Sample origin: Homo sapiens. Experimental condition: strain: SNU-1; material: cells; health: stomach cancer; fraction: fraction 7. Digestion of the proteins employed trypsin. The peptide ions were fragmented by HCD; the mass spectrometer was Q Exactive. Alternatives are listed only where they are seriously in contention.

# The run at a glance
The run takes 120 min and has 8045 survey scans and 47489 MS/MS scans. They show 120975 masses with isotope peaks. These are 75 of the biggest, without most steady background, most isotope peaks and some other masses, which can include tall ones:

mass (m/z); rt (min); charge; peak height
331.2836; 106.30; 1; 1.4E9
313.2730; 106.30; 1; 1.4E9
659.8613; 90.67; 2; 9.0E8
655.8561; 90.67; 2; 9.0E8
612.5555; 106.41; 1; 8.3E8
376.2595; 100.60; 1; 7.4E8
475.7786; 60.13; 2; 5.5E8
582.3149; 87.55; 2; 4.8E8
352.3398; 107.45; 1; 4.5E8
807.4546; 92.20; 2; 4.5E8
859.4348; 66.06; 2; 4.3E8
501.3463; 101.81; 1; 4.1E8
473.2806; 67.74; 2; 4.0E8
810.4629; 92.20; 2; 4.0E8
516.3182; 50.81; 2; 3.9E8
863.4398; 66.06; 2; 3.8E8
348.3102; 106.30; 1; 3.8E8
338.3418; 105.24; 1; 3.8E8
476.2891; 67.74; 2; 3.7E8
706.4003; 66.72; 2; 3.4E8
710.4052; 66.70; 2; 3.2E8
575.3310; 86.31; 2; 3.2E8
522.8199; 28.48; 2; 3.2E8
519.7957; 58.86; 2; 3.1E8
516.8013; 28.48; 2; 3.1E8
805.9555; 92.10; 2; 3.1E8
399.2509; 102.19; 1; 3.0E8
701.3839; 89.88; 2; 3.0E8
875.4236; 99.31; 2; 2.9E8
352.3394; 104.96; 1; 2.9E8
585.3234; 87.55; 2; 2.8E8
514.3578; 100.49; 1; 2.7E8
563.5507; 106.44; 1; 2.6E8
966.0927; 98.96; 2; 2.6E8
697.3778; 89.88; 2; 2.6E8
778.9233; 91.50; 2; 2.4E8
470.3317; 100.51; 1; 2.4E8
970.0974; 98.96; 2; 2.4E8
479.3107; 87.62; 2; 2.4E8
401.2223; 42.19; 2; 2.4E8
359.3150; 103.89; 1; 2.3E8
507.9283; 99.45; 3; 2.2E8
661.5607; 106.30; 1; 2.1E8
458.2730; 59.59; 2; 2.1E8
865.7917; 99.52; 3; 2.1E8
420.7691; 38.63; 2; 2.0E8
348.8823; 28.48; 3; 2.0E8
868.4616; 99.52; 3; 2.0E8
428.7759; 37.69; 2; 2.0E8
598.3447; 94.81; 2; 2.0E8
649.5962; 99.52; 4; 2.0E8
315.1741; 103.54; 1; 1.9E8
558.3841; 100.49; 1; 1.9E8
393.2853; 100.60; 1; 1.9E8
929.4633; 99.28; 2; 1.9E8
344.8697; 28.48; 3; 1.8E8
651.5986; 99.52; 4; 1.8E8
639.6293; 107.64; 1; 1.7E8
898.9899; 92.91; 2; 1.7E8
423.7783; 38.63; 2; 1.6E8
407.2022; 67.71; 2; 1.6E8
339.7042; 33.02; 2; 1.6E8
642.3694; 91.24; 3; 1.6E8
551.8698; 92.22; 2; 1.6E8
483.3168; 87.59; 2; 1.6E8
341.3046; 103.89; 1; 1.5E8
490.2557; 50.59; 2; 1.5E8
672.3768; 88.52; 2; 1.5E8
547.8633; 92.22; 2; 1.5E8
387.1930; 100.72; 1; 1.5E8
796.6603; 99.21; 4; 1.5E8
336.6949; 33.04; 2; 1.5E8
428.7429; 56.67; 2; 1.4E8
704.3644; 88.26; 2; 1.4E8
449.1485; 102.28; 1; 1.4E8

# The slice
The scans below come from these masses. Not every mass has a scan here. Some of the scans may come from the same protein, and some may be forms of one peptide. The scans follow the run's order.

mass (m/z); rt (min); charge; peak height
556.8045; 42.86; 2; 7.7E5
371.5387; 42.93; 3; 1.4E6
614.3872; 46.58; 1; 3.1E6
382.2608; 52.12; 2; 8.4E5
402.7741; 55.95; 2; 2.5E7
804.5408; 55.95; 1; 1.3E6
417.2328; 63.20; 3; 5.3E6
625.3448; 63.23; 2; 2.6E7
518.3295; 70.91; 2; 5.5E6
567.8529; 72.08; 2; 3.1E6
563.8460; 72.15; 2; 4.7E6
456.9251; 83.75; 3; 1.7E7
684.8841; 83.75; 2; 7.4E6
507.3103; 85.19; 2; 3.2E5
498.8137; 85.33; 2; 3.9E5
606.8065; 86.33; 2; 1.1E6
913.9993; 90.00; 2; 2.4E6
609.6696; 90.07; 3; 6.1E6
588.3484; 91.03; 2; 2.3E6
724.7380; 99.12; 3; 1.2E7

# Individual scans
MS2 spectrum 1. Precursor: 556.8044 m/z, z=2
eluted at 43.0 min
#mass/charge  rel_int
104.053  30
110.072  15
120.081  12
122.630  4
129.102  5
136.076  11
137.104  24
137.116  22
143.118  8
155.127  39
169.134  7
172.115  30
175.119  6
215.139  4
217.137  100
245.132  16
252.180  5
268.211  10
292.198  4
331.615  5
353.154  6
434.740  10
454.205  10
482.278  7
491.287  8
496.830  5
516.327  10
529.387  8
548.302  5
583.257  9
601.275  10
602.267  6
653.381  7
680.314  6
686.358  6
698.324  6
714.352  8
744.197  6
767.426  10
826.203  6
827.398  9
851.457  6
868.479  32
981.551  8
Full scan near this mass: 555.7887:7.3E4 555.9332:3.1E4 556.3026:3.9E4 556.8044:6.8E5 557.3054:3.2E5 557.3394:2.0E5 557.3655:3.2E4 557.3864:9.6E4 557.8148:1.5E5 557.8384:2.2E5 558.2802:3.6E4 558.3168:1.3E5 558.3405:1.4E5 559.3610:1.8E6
Annotation: a2 217.137, y1 155.127, y7 868.479, M immonium 104.053, y1-H2O 137.116, b2 245.132, H immonium 110.072, F immonium 120.081, int. TNHT 454.205, y6 767.426, y4 516.327, y7 2+ 434.740, y2 268.211, b7-H2O 827.398, y8 2+ 491.287, y8 981.551, y5 653.381, y8-H2O 2+ 482.278, b6-H2O 680.314, b6 698.324, int. TNH 353.154, y7-NH3 851.457, precursor-NH3 2+ 548.302, int. LT 215.139
Match: MLTNHTFIK(+8), 99%
Protein: Dual specificity mitogen-activated protein kinase kinase 2 (MAP2K2, P36507)

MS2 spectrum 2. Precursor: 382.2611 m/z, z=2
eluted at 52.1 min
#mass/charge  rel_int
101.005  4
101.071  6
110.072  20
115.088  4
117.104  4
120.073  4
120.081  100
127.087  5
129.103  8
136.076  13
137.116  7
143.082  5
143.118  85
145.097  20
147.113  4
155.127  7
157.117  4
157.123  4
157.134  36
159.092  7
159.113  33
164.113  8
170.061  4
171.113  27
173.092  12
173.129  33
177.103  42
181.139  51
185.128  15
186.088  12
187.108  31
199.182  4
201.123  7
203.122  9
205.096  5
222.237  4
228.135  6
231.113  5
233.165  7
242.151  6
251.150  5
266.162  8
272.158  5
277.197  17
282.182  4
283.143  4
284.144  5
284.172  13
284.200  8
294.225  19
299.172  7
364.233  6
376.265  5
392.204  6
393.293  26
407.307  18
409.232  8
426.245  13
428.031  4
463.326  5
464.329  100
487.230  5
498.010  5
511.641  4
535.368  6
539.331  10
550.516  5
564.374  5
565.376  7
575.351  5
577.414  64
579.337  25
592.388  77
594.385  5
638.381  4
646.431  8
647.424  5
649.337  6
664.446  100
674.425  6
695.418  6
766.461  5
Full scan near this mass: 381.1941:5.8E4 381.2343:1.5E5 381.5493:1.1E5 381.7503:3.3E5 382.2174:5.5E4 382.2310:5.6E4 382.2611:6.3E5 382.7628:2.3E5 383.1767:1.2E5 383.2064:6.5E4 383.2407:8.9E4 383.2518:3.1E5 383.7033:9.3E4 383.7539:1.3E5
Annotation: y4 464.329, y6 664.446, y5 577.414, y1 181.139, a2 159.113, b2 187.108, y3 393.293, y2 294.225, y2-NH3 277.197, y1-NH3 164.113, y6-H2O 646.431, int. IAV 284.200, b6-H2O 565.376, y6-NH3 647.424, int. SIA 272.158, y3-NH3 376.265, b3-H2O 282.182
Match: VSIAVLR(+6), 99%
Protein: Dual specificity mitogen-activated protein kinase kinase 2 (MAP2K2, P36507)

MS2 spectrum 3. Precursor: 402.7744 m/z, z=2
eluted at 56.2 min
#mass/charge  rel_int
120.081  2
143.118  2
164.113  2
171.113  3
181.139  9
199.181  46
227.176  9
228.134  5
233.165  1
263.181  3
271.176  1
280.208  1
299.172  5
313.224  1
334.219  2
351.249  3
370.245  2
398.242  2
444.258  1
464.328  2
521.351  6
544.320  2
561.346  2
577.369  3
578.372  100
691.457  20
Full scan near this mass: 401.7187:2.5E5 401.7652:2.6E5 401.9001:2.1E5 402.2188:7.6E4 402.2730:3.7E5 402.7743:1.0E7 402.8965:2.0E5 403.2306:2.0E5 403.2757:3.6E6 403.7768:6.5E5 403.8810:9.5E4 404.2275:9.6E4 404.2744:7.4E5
Annotation: y6 578.372, a2 199.181, y7 691.457, y1 181.139, b2 227.176, y5 521.351, int. GGLA 299.172, int. LGG 228.134, y3 351.249, y2-NH3 263.181, int. LG 171.113, y6-NH3 561.346, y3-NH3 334.219, y4 464.328, int. LG-CO 143.118, y1-NH3 164.113, y2 280.208
Match: LLGGLAVR(+6), 99%
Protein: Small ribosomal subunit protein uS3 (RPS3, P23396)

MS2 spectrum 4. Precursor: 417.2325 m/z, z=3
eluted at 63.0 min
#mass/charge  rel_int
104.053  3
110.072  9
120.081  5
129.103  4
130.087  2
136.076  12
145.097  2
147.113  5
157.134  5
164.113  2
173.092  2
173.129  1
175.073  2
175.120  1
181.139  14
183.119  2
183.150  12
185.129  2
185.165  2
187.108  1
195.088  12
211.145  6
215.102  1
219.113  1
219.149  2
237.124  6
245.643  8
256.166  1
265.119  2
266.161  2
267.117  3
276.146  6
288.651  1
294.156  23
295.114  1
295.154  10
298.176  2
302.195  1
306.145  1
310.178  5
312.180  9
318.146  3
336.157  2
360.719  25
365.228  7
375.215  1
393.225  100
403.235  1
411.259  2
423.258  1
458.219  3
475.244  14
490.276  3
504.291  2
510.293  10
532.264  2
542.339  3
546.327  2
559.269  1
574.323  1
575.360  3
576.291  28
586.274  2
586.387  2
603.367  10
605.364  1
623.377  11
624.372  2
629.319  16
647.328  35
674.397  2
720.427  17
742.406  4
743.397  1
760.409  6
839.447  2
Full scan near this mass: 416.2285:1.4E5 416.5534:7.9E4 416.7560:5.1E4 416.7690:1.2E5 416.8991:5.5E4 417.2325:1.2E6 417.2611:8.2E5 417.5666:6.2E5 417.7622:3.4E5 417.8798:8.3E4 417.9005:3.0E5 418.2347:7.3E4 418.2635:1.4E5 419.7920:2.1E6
Annotation: b4 393.225, y5 647.328, y4 576.291, b3 294.156, y5-H2O 629.319, y3 475.244, y1 181.139, int. PL-CO 183.150, Y immonium 136.076, b2 195.088, b6 603.367, y2-NH3 295.154, H immonium 110.072, y2 312.180, b5 2+ 245.643, a4 365.228, int. PL 211.145, b3-H2O 276.146, int. TY-CO 237.124, y6 760.409, int. LA-CO 157.134, y6-H2O 742.406, y3-NH3 458.219, b5 490.276, int. ATY-H2O 318.146, M immonium 104.053, int. YM-CO 267.117, y1-NH3 164.113, b7 674.397, int. LA 185.129, int. TY 265.119, int. AT-CO 145.097, int. AT 173.092, y7-H2O 839.447, a3 266.161, int. ATY 336.157, y4 2+ 288.651, b4-H2O 375.215, int. YM 295.114, y4-NH3 559.269, int. GVV 256.166
Match: HGVVPLATYMR(+6), 99%
Protein: Large ribosomal subunit protein eL21 (RPL21, P46778)

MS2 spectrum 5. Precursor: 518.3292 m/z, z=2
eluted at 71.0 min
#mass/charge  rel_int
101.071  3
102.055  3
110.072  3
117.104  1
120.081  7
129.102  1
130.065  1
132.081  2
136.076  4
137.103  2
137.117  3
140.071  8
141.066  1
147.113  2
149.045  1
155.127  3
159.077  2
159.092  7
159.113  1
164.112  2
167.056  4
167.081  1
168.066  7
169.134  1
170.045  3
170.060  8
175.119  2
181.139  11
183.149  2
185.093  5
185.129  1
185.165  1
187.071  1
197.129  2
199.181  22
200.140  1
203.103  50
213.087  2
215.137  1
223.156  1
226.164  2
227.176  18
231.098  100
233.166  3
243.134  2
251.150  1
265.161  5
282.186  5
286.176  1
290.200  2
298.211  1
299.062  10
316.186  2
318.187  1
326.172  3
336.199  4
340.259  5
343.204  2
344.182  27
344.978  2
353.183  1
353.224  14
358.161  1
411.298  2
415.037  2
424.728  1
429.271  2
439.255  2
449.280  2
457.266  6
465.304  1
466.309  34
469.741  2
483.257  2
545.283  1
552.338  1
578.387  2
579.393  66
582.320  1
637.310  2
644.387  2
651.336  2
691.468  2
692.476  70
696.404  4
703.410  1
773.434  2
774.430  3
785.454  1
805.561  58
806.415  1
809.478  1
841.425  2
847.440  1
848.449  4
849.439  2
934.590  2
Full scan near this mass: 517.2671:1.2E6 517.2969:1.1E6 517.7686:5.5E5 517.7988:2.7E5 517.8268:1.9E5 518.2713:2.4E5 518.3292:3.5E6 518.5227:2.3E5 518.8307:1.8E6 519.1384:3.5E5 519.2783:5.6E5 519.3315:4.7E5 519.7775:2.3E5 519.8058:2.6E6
Annotation: b2 231.098, y6 692.476, y5 579.393, y7 805.561, a2 203.103, y4 466.309, b3 344.182, int. II-CO 199.181, int. II 227.176, y3 353.224, y1 181.139, b4 457.266, y2 282.186, y2-NH3 265.161, int. III 340.259, y3-NH3 336.199, b3-H2O 326.172, E immonium 102.055, y1-NH3 164.112, b2-H2O 213.087, a4 429.271, b4-H2O 439.255, y4-NH3 449.280, int. EI 243.134, a3 316.186, int. IILA 411.298, y5 2+ 290.200, int. LA 185.129, int. LAT 286.176, int. EI-CO 215.137, int. ILA 298.211, b5-H2O 552.338
Match: TEIIILATR(+6), 99%
Protein: Small ribosomal subunit protein uS3 (RPS3, P23396)

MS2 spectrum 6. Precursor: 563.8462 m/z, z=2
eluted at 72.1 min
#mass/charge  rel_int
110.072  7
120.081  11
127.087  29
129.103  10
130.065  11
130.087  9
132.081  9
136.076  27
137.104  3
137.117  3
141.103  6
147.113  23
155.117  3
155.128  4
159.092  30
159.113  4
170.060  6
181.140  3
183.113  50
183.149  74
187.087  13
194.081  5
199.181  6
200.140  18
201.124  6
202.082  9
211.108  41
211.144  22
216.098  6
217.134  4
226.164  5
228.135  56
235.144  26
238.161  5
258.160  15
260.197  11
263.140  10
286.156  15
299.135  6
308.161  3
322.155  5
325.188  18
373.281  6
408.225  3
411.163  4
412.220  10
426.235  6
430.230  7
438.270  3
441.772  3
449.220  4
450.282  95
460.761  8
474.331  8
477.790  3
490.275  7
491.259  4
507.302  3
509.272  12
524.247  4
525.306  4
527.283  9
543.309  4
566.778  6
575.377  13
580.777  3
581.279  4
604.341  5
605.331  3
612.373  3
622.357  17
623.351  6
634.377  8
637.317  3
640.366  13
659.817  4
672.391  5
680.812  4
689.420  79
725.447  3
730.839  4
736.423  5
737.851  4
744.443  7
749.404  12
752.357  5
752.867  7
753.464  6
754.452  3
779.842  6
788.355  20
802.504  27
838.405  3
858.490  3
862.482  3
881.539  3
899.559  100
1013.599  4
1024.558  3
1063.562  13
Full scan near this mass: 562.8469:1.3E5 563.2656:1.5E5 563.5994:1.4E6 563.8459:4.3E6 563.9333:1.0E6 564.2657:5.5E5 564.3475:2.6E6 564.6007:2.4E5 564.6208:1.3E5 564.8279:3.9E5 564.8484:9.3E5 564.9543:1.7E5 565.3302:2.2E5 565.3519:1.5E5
Annotation: y8 899.559, y8 2+ 450.282, y6 689.420, int. PI-CO 183.149, b2 228.135, b2-NH3 211.108, y7 802.504, y1 147.113, int. PI 211.144, a2 200.140, b3 325.188, y5 575.377, int. PINTTL 640.366, y2 260.197, y1-H2O 129.103, int. PINTT 527.283, y1-NH3 130.087, y4 474.331, int. INTT 430.230, y3 373.281, int. NT 216.098, int. PINT 426.235, y6-NH3 672.391, y9 1013.599, y8-H2O 881.539, y8-NH3 2+ 441.772, y9 2+ 507.302, b4 438.270, b3-NH3 308.161
Match: LNPINTTLLK, 99%
Protein: Protein NDRG3 (NDRG3, Q9UGV2)

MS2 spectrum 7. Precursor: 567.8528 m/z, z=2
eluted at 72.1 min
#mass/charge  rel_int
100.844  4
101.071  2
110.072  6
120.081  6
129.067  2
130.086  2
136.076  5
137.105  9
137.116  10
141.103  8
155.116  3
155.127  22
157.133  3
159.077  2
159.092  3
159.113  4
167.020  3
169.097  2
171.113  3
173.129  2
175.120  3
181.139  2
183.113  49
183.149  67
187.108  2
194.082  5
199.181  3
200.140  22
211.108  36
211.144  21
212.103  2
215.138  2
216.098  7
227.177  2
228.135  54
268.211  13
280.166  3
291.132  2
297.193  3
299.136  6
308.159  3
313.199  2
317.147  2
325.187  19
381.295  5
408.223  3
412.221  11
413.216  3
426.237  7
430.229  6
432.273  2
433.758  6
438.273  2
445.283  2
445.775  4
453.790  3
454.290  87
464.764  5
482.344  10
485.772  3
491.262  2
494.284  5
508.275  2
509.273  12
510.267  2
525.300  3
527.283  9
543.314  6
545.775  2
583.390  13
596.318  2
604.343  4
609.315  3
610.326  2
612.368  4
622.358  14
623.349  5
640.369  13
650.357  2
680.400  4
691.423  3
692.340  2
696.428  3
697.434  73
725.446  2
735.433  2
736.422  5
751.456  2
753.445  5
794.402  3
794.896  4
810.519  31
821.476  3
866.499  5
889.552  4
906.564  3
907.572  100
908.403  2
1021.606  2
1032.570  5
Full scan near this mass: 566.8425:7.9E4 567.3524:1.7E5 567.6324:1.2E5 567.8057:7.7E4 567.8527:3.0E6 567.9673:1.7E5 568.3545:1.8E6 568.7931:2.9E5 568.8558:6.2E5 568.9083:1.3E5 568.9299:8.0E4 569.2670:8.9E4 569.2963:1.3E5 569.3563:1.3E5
Relative to scan 6, this peptide measures about 8.01 Da heavier. Recurring here: that scan's b2, b3 and b4. Shifted by that mass: scan 6's y1 to 155.127, y2 to 268.211, y3 to 381.295, y4 to 482.344, y5 to 583.390.
Annotation: y8 907.572, y8 2+ 454.290, y6 697.434, int. PI-CO 183.149, b2 228.135, b2-NH3 211.108, y7 810.519, a2 200.140, y1 155.127, int. PI 211.144, b3 325.187, int. PINTTL 640.369, y5 583.390, y2 268.211, y1-H2O 137.116, y4 482.344, int. PINTT 527.283, int. NT 216.098, int. PINT 426.237, int. INTT 430.229, int. NTT-H2O 299.136, y3 381.295, y8-NH3 2+ 445.775, b3-NH3 308.159, int. LL-CO 199.181, a3 297.193, y9 1021.606, b4 438.273, int. TL 215.138, int. NP 212.103, y8-H2O 2+ 445.283, int. NTT 317.147, int. LL 227.177
Match: LNPINTTLLK(+8), 99%
Protein: Protein NDRG3 (NDRG3, Q9UGV2)

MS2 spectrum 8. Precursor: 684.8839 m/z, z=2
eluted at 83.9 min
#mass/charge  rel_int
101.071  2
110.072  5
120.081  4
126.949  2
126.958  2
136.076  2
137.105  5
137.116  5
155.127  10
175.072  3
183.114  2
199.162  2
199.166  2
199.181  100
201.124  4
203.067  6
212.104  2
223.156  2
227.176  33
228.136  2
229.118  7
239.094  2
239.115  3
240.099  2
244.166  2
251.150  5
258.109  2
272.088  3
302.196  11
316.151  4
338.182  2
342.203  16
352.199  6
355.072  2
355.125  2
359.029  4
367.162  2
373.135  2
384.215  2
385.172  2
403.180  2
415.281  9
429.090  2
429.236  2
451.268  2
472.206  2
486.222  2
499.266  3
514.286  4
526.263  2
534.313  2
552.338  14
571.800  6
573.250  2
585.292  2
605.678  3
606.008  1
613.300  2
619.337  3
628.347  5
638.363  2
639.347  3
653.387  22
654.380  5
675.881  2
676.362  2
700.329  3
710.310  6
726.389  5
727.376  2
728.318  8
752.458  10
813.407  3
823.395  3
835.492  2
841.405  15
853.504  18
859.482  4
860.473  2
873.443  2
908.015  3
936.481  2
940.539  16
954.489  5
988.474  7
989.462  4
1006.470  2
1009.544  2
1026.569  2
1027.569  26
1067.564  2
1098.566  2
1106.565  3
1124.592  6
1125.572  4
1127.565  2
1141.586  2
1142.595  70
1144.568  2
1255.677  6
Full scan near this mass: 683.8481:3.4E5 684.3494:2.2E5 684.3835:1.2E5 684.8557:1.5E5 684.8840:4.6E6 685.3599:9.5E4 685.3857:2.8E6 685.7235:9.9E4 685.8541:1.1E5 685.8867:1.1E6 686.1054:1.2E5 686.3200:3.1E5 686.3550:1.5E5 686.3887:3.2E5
Annotation: a2 199.181, y10 1142.595, b2 227.176, y9 1027.569, y5 653.387, y7 853.504, b3 342.203, y8 940.539, y4 552.338, y2 302.196, y1 155.127, y6 752.458, y3 415.281, int. LD 229.118, y10 2+ 571.800, int. THL 352.199, y11 1255.677, int. DS 203.067, y10-H2O 1124.592, y1-H2O 137.116, y11 2+ 628.347, int. HL 251.150, H immonium 110.072, b9 954.489, int. TV 201.124, F immonium 120.081, y10-NH3 1125.572, int. LDS 316.151, y9 2+ 514.286, int. THLF 499.266, int. TH 239.115, int. SS 175.072, y11-H2O 2+ 619.337, b4 429.236, int. VTHL 451.268, int. VTH 338.182, precursor-H2O 2+ 675.881, b9-H2O 936.481, int. HL-CO 223.156, y7-H2O 835.492, int. TV-H2O 183.114, int. LDSS 403.180
Match: LLDSSTVTHLFK(+8), 99%
Protein: Proteasome subunit alpha type-6 (PSMA6, P60900)

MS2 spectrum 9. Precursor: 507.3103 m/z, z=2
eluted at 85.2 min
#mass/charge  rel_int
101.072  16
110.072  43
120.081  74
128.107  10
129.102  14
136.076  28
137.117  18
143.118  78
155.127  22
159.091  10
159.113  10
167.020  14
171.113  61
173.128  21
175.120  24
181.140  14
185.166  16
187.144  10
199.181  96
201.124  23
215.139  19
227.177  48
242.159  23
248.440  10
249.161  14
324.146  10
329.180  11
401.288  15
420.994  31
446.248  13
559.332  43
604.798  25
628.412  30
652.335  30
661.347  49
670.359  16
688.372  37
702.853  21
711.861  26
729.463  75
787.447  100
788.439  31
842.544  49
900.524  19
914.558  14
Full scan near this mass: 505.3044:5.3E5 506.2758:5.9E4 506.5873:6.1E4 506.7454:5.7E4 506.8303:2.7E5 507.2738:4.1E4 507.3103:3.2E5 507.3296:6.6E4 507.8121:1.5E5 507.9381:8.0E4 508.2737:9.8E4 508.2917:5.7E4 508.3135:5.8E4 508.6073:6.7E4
Annotation: y7 787.447, a2 199.181, F immonium 120.081, b2 227.177, y5 559.332, y6 688.372, y2 242.159, y1 155.127, y8 900.524, y1-H2O 137.117, y6-H2O 670.359, y4 446.248
Match: LLVELGFSK(+8), 99%
Protein: Ribonucleoside-diphosphate reductase subunit M2 B (RRM2B, Q7LG56)

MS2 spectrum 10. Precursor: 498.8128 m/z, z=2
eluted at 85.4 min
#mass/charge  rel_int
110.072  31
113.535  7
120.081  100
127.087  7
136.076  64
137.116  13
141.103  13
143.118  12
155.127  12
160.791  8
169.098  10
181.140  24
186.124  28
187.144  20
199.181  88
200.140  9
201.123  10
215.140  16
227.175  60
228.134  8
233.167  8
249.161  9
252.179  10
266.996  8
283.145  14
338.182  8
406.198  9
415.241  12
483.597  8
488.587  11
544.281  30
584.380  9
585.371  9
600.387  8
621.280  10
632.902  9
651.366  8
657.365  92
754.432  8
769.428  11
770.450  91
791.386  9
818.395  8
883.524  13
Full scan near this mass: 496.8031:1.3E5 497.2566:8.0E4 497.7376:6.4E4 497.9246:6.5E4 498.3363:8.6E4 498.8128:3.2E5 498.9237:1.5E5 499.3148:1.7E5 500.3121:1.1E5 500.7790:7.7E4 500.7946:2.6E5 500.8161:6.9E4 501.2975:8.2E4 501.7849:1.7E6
Annotation: y5 657.365, y6 770.450, a2 199.181, Y immonium 136.076, b2 227.175, y4 544.281, y1 181.140, y7 883.524, y3 415.241, y2 252.179, int. LEY 406.198
Match: LLILEYAR(+6), 99%
Protein: Nardilysin (NRDC, O43847)

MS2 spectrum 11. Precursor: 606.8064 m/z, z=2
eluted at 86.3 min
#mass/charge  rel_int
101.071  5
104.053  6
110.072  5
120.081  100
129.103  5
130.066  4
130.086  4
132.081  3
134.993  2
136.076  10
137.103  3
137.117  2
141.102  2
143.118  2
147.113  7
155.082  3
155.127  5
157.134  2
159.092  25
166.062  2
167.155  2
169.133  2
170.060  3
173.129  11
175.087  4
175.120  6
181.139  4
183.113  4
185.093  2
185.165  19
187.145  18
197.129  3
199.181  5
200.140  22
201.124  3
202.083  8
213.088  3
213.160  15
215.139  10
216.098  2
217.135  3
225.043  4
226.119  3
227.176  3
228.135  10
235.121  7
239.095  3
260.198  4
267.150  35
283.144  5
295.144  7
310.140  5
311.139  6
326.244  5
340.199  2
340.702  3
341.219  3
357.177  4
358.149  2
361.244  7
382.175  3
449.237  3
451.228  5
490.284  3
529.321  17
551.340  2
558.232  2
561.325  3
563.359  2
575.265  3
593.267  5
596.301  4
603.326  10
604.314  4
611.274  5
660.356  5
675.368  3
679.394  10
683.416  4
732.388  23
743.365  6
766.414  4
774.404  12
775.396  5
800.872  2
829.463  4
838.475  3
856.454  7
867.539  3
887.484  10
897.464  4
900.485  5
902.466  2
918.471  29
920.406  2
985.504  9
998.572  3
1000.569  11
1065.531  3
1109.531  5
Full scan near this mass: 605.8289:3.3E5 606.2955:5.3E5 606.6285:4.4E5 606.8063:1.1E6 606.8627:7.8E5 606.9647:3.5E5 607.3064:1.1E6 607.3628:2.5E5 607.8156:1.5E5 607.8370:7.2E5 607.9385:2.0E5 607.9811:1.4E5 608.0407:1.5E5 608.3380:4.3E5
Annotation: F immonium 120.081, a2 267.150, y8 918.471, W immonium 159.092, y7 732.388, b2 295.144, y3 361.244, y1 147.113, y1-H2O 129.103, y8-NH3 2+ 451.228, y2 260.198, y1-NH3 130.086, y9 1065.531, y4 490.284, y5 561.325, y6 675.368, int. WGN 358.149
Match: FFWGNAETLK, 99%
Protein: Nardilysin (NRDC, O43847)

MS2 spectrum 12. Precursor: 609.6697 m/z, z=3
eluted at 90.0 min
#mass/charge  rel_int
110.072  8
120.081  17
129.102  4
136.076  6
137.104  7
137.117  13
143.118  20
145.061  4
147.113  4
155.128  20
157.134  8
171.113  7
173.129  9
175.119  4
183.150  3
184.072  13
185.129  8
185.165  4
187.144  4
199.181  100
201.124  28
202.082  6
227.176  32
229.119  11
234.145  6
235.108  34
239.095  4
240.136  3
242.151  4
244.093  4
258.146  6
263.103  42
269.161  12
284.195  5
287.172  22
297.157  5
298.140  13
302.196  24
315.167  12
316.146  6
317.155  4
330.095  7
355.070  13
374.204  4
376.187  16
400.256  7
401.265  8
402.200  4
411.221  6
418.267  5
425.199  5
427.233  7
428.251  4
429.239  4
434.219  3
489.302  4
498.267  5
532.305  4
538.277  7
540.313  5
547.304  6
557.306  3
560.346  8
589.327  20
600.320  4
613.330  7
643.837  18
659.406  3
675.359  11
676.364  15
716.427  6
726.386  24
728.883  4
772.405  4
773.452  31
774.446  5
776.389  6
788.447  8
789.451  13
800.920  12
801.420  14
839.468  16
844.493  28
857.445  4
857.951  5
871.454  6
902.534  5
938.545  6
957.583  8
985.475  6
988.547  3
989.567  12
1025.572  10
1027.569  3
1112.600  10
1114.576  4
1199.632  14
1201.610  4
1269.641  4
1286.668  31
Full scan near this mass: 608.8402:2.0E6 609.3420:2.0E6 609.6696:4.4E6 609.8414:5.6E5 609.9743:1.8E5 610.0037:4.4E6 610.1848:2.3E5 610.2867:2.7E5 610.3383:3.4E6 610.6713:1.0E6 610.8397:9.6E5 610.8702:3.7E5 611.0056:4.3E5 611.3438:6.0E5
Annotation: a2 199.181, b2 227.176, y12 1286.668, y2 302.196, y6 726.386, y5 589.327, y1 155.128, y12 2+ 643.837, F immonium 120.081, y7 839.468, y11 1199.632, y16 2+ M+1 801.420, int. GSG-H2O 184.072, y1-H2O 137.117, y16 2+ 800.920, int. LGSG 315.167, y10 1112.600, y9 1025.572, H immonium 110.072, y3 401.265, a5 400.256, y4-NH3 2+ 258.146, y8 938.545, b10-H2O 871.454, int. GSG 202.082, int. HGMV 425.199, b3 284.195, y14 2+ 728.883, y11 2+ 600.320, y15 2+ 772.405, y12-NH3 1269.641, y4 532.305, b5 428.251
Match: ILGSGISSSSVLHGMVFK(+8), 99%
Protein: T-complex protein 1 subunit theta (CCT8, P50990)

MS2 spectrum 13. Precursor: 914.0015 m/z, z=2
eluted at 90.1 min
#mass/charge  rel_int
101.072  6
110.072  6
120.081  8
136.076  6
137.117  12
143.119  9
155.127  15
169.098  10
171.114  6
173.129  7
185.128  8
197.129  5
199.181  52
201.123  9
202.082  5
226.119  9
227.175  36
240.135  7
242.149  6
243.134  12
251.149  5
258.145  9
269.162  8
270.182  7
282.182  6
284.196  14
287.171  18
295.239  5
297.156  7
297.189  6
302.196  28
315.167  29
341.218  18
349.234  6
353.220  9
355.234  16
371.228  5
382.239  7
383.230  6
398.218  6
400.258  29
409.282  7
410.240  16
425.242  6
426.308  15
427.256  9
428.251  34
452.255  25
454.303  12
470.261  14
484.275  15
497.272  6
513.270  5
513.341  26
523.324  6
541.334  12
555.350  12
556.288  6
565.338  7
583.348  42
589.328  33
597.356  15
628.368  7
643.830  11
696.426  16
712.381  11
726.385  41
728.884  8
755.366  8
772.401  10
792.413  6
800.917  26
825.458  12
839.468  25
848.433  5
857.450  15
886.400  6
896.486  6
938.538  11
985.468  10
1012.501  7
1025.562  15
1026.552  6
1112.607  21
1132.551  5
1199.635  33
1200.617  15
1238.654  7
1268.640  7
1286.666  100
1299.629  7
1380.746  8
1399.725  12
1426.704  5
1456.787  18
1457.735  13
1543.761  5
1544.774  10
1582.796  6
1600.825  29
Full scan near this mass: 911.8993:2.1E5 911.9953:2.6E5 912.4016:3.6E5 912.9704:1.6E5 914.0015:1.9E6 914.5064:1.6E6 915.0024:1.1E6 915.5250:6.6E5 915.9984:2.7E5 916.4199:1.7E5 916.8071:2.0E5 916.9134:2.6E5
The same neutral mass as scan 12, in a different charge state and at about the same time. The peaks in common include scan 12's y9, y10, y11, y12, y12 2+, y14 2+, y15 2+ and y16 2+.
Annotation: y12 1286.666, a2 199.181, y6 726.385, b2 227.175, b5 428.251, y11 1199.635, y5 589.328, y16 1600.825, a5 400.258, int. LGSG 315.167, y2 302.196, a6 513.341, y16 2+ 800.917, y7 839.468, y10 1112.607, y14 1456.787, b5-H2O 410.240, y1 155.127, y9 1025.562, y17 2+ 857.450, b3 284.196, b6 541.334, y1-H2O 137.117, y12 2+ 643.830, y8 938.538, y15 2+ 772.401, int. IS 201.123, b4-H2O 353.220, int. LGS 258.145, int. LG-CO 143.119, F immonium 120.081, y14 2+ 728.884, int. IS-CO 173.129, y12-H2O 1268.640, int. LGS-H2O 240.135, b7 628.368, y16-H2O 1582.796, H immonium 110.072, b6-H2O 523.324, int. LG 171.114, b4 371.228, int. LH 251.149, int. GSG 202.082
Match: ILGSGISSSSVLHGMVFK(+8), 99%
Protein: T-complex protein 1 subunit theta (CCT8, P50990)

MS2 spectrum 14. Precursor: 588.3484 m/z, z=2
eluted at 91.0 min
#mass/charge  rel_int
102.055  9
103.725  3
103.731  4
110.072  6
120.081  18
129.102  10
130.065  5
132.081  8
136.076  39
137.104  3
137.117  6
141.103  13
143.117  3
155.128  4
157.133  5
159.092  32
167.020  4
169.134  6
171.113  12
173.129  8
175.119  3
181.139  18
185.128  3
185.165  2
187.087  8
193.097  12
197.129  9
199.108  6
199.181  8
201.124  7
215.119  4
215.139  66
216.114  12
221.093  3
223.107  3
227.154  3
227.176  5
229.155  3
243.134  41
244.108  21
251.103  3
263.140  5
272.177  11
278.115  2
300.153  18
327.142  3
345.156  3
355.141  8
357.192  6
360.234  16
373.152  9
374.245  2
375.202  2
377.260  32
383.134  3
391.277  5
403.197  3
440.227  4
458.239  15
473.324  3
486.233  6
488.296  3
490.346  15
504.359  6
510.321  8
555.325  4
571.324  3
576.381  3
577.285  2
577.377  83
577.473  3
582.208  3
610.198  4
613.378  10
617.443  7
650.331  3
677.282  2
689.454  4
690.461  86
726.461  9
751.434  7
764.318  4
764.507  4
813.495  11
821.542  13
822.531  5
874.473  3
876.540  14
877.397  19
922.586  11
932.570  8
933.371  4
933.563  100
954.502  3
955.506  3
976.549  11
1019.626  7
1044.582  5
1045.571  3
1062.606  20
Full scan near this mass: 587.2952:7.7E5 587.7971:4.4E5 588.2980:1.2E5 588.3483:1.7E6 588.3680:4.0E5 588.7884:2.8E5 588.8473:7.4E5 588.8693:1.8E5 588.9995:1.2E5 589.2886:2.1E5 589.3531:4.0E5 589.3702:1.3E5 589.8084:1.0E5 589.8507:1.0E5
Annotation: y8 933.563, y6 690.461, y5 577.377, a2 215.139, b2 243.134, W immonium 159.092, y3 377.260, int. GW 244.108, y9 1062.606, b3 300.153, y1 181.139, y3-NH3 360.234, y4 490.346, a4 458.239, y7 876.540, int. GW-CO 216.114, E immonium 102.055, int. EGW 373.152, int. PV 197.129, int. EGW-H2O 355.141, int. LS-CO 173.129, int. LS 201.124, int. PV-CO 169.134, b4 486.233, int. GWL 357.192, y9-NH3 1045.571, y4-NH3 473.324
Match: LEGWLSLPVR(+6), 99%
Protein: Rho-associated protein kinase 2 (ROCK2, O75116)

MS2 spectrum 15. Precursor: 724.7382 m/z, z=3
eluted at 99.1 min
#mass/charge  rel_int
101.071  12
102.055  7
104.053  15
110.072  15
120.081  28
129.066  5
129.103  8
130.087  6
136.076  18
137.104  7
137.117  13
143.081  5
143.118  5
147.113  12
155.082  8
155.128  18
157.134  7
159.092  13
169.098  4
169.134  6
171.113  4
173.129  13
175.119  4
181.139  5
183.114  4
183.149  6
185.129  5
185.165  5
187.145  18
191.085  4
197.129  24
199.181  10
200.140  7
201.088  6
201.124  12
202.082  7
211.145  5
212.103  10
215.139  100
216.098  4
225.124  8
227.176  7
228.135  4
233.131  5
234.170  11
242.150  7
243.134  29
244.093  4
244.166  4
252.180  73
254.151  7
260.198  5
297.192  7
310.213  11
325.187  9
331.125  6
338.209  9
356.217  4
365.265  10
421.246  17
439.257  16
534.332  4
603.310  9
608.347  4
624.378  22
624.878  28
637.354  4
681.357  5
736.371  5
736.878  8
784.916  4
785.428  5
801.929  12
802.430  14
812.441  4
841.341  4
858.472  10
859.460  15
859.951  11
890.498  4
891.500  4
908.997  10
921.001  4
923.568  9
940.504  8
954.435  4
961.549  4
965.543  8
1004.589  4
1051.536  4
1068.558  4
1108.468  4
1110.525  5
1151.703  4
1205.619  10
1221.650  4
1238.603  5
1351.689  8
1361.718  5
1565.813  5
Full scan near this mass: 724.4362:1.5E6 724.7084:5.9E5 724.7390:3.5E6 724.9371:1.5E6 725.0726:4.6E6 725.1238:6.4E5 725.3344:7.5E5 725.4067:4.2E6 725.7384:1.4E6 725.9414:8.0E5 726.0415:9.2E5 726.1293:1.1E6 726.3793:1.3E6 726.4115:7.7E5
Annotation: a2 215.139, y2 252.180, b2 243.134, F immonium 120.081, y1 155.128, b4-H2O 439.257, H immonium 110.072, y15 2+ M+1 802.430, y1-H2O 137.117, Q immonium 101.071, y15 2+ 801.929, y2-H2O 234.170, y16 2+ 858.472, y17 2+ 908.997, y11 1205.619, y3 365.265, int. IL-CO 199.181, y11 2+ 603.310, b3-H2O 338.209, y9 940.504, y18 2+ 965.543, y14-NH3 2+ 736.878, b2-H2O 225.124, a1 102.055, int. IL 227.176, int. LQ 242.150, int. IP-CO 183.149, int. GA 129.066, y13 2+ 681.357, y13 1361.718, int. IP 211.145, y7 812.441, b3 356.217, int. QD 244.093, y10 1068.558, int. QD-CO 216.098, y5 608.347, y10-NH3 1051.536
Match: EILTLLQGVHQGAGFQDIPK(+8), 99%
Protein: Translin (TSN, Q15631)

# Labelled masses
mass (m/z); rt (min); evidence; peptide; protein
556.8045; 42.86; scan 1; MLTNHTFIK(+8); MAP2K2
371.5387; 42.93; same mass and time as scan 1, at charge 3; MLTNHTFIK(+8); MAP2K2
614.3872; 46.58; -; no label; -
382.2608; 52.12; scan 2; VSIAVLR(+6); MAP2K2
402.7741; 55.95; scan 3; LLGGLAVR(+6); RPS3
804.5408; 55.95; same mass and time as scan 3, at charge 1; LLGGLAVR(+6); RPS3
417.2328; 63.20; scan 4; HGVVPLATYMR(+6); RPL21
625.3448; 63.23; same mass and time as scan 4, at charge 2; HGVVPLATYMR(+6); RPL21
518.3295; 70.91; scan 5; TEIIILATR(+6); RPS3
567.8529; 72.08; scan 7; LNPINTTLLK(+8); NDRG3
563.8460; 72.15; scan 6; LNPINTTLLK; NDRG3
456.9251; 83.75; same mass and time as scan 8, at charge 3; LLDSSTVTHLFK(+8); PSMA6
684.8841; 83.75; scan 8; LLDSSTVTHLFK(+8); PSMA6
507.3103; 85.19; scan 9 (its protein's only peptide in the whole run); LLVELGFSK(+8); RRM2B (rests on one peptide)
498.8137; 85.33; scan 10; LLILEYAR(+6); NRDC
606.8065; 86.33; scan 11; FFWGNAETLK; NRDC
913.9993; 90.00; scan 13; ILGSGISSSSVLHGMVFK(+8); CCT8
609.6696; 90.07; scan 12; ILGSGISSSSVLHGMVFK(+8); CCT8
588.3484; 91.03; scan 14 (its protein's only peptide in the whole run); LEGWLSLPVR(+6); ROCK2 (rests on one peptide)
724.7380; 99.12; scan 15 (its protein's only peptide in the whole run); EILTLLQGVHQGAGFQDIPK(+8); TSN (rests on one peptide)

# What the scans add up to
- Scans 1 and 2: 2 peptides of Dual specificity mitogen-activated protein kinase kinase 2 (MAP2K2, P36507). These scans cover residues 173-179 and 362-370 of its 400 residues.
- Scans 3 and 5: 2 peptides of Small ribosomal subunit protein uS3 (RPS3, P23396). These scans cover residues 46-54 and 109-116 of its 243 residues.
- Scans 10 and 11: 2 peptides of Nardilysin (NRDC, O43847). These scans cover residues 343-352 and 818-825 of its 1151 residues.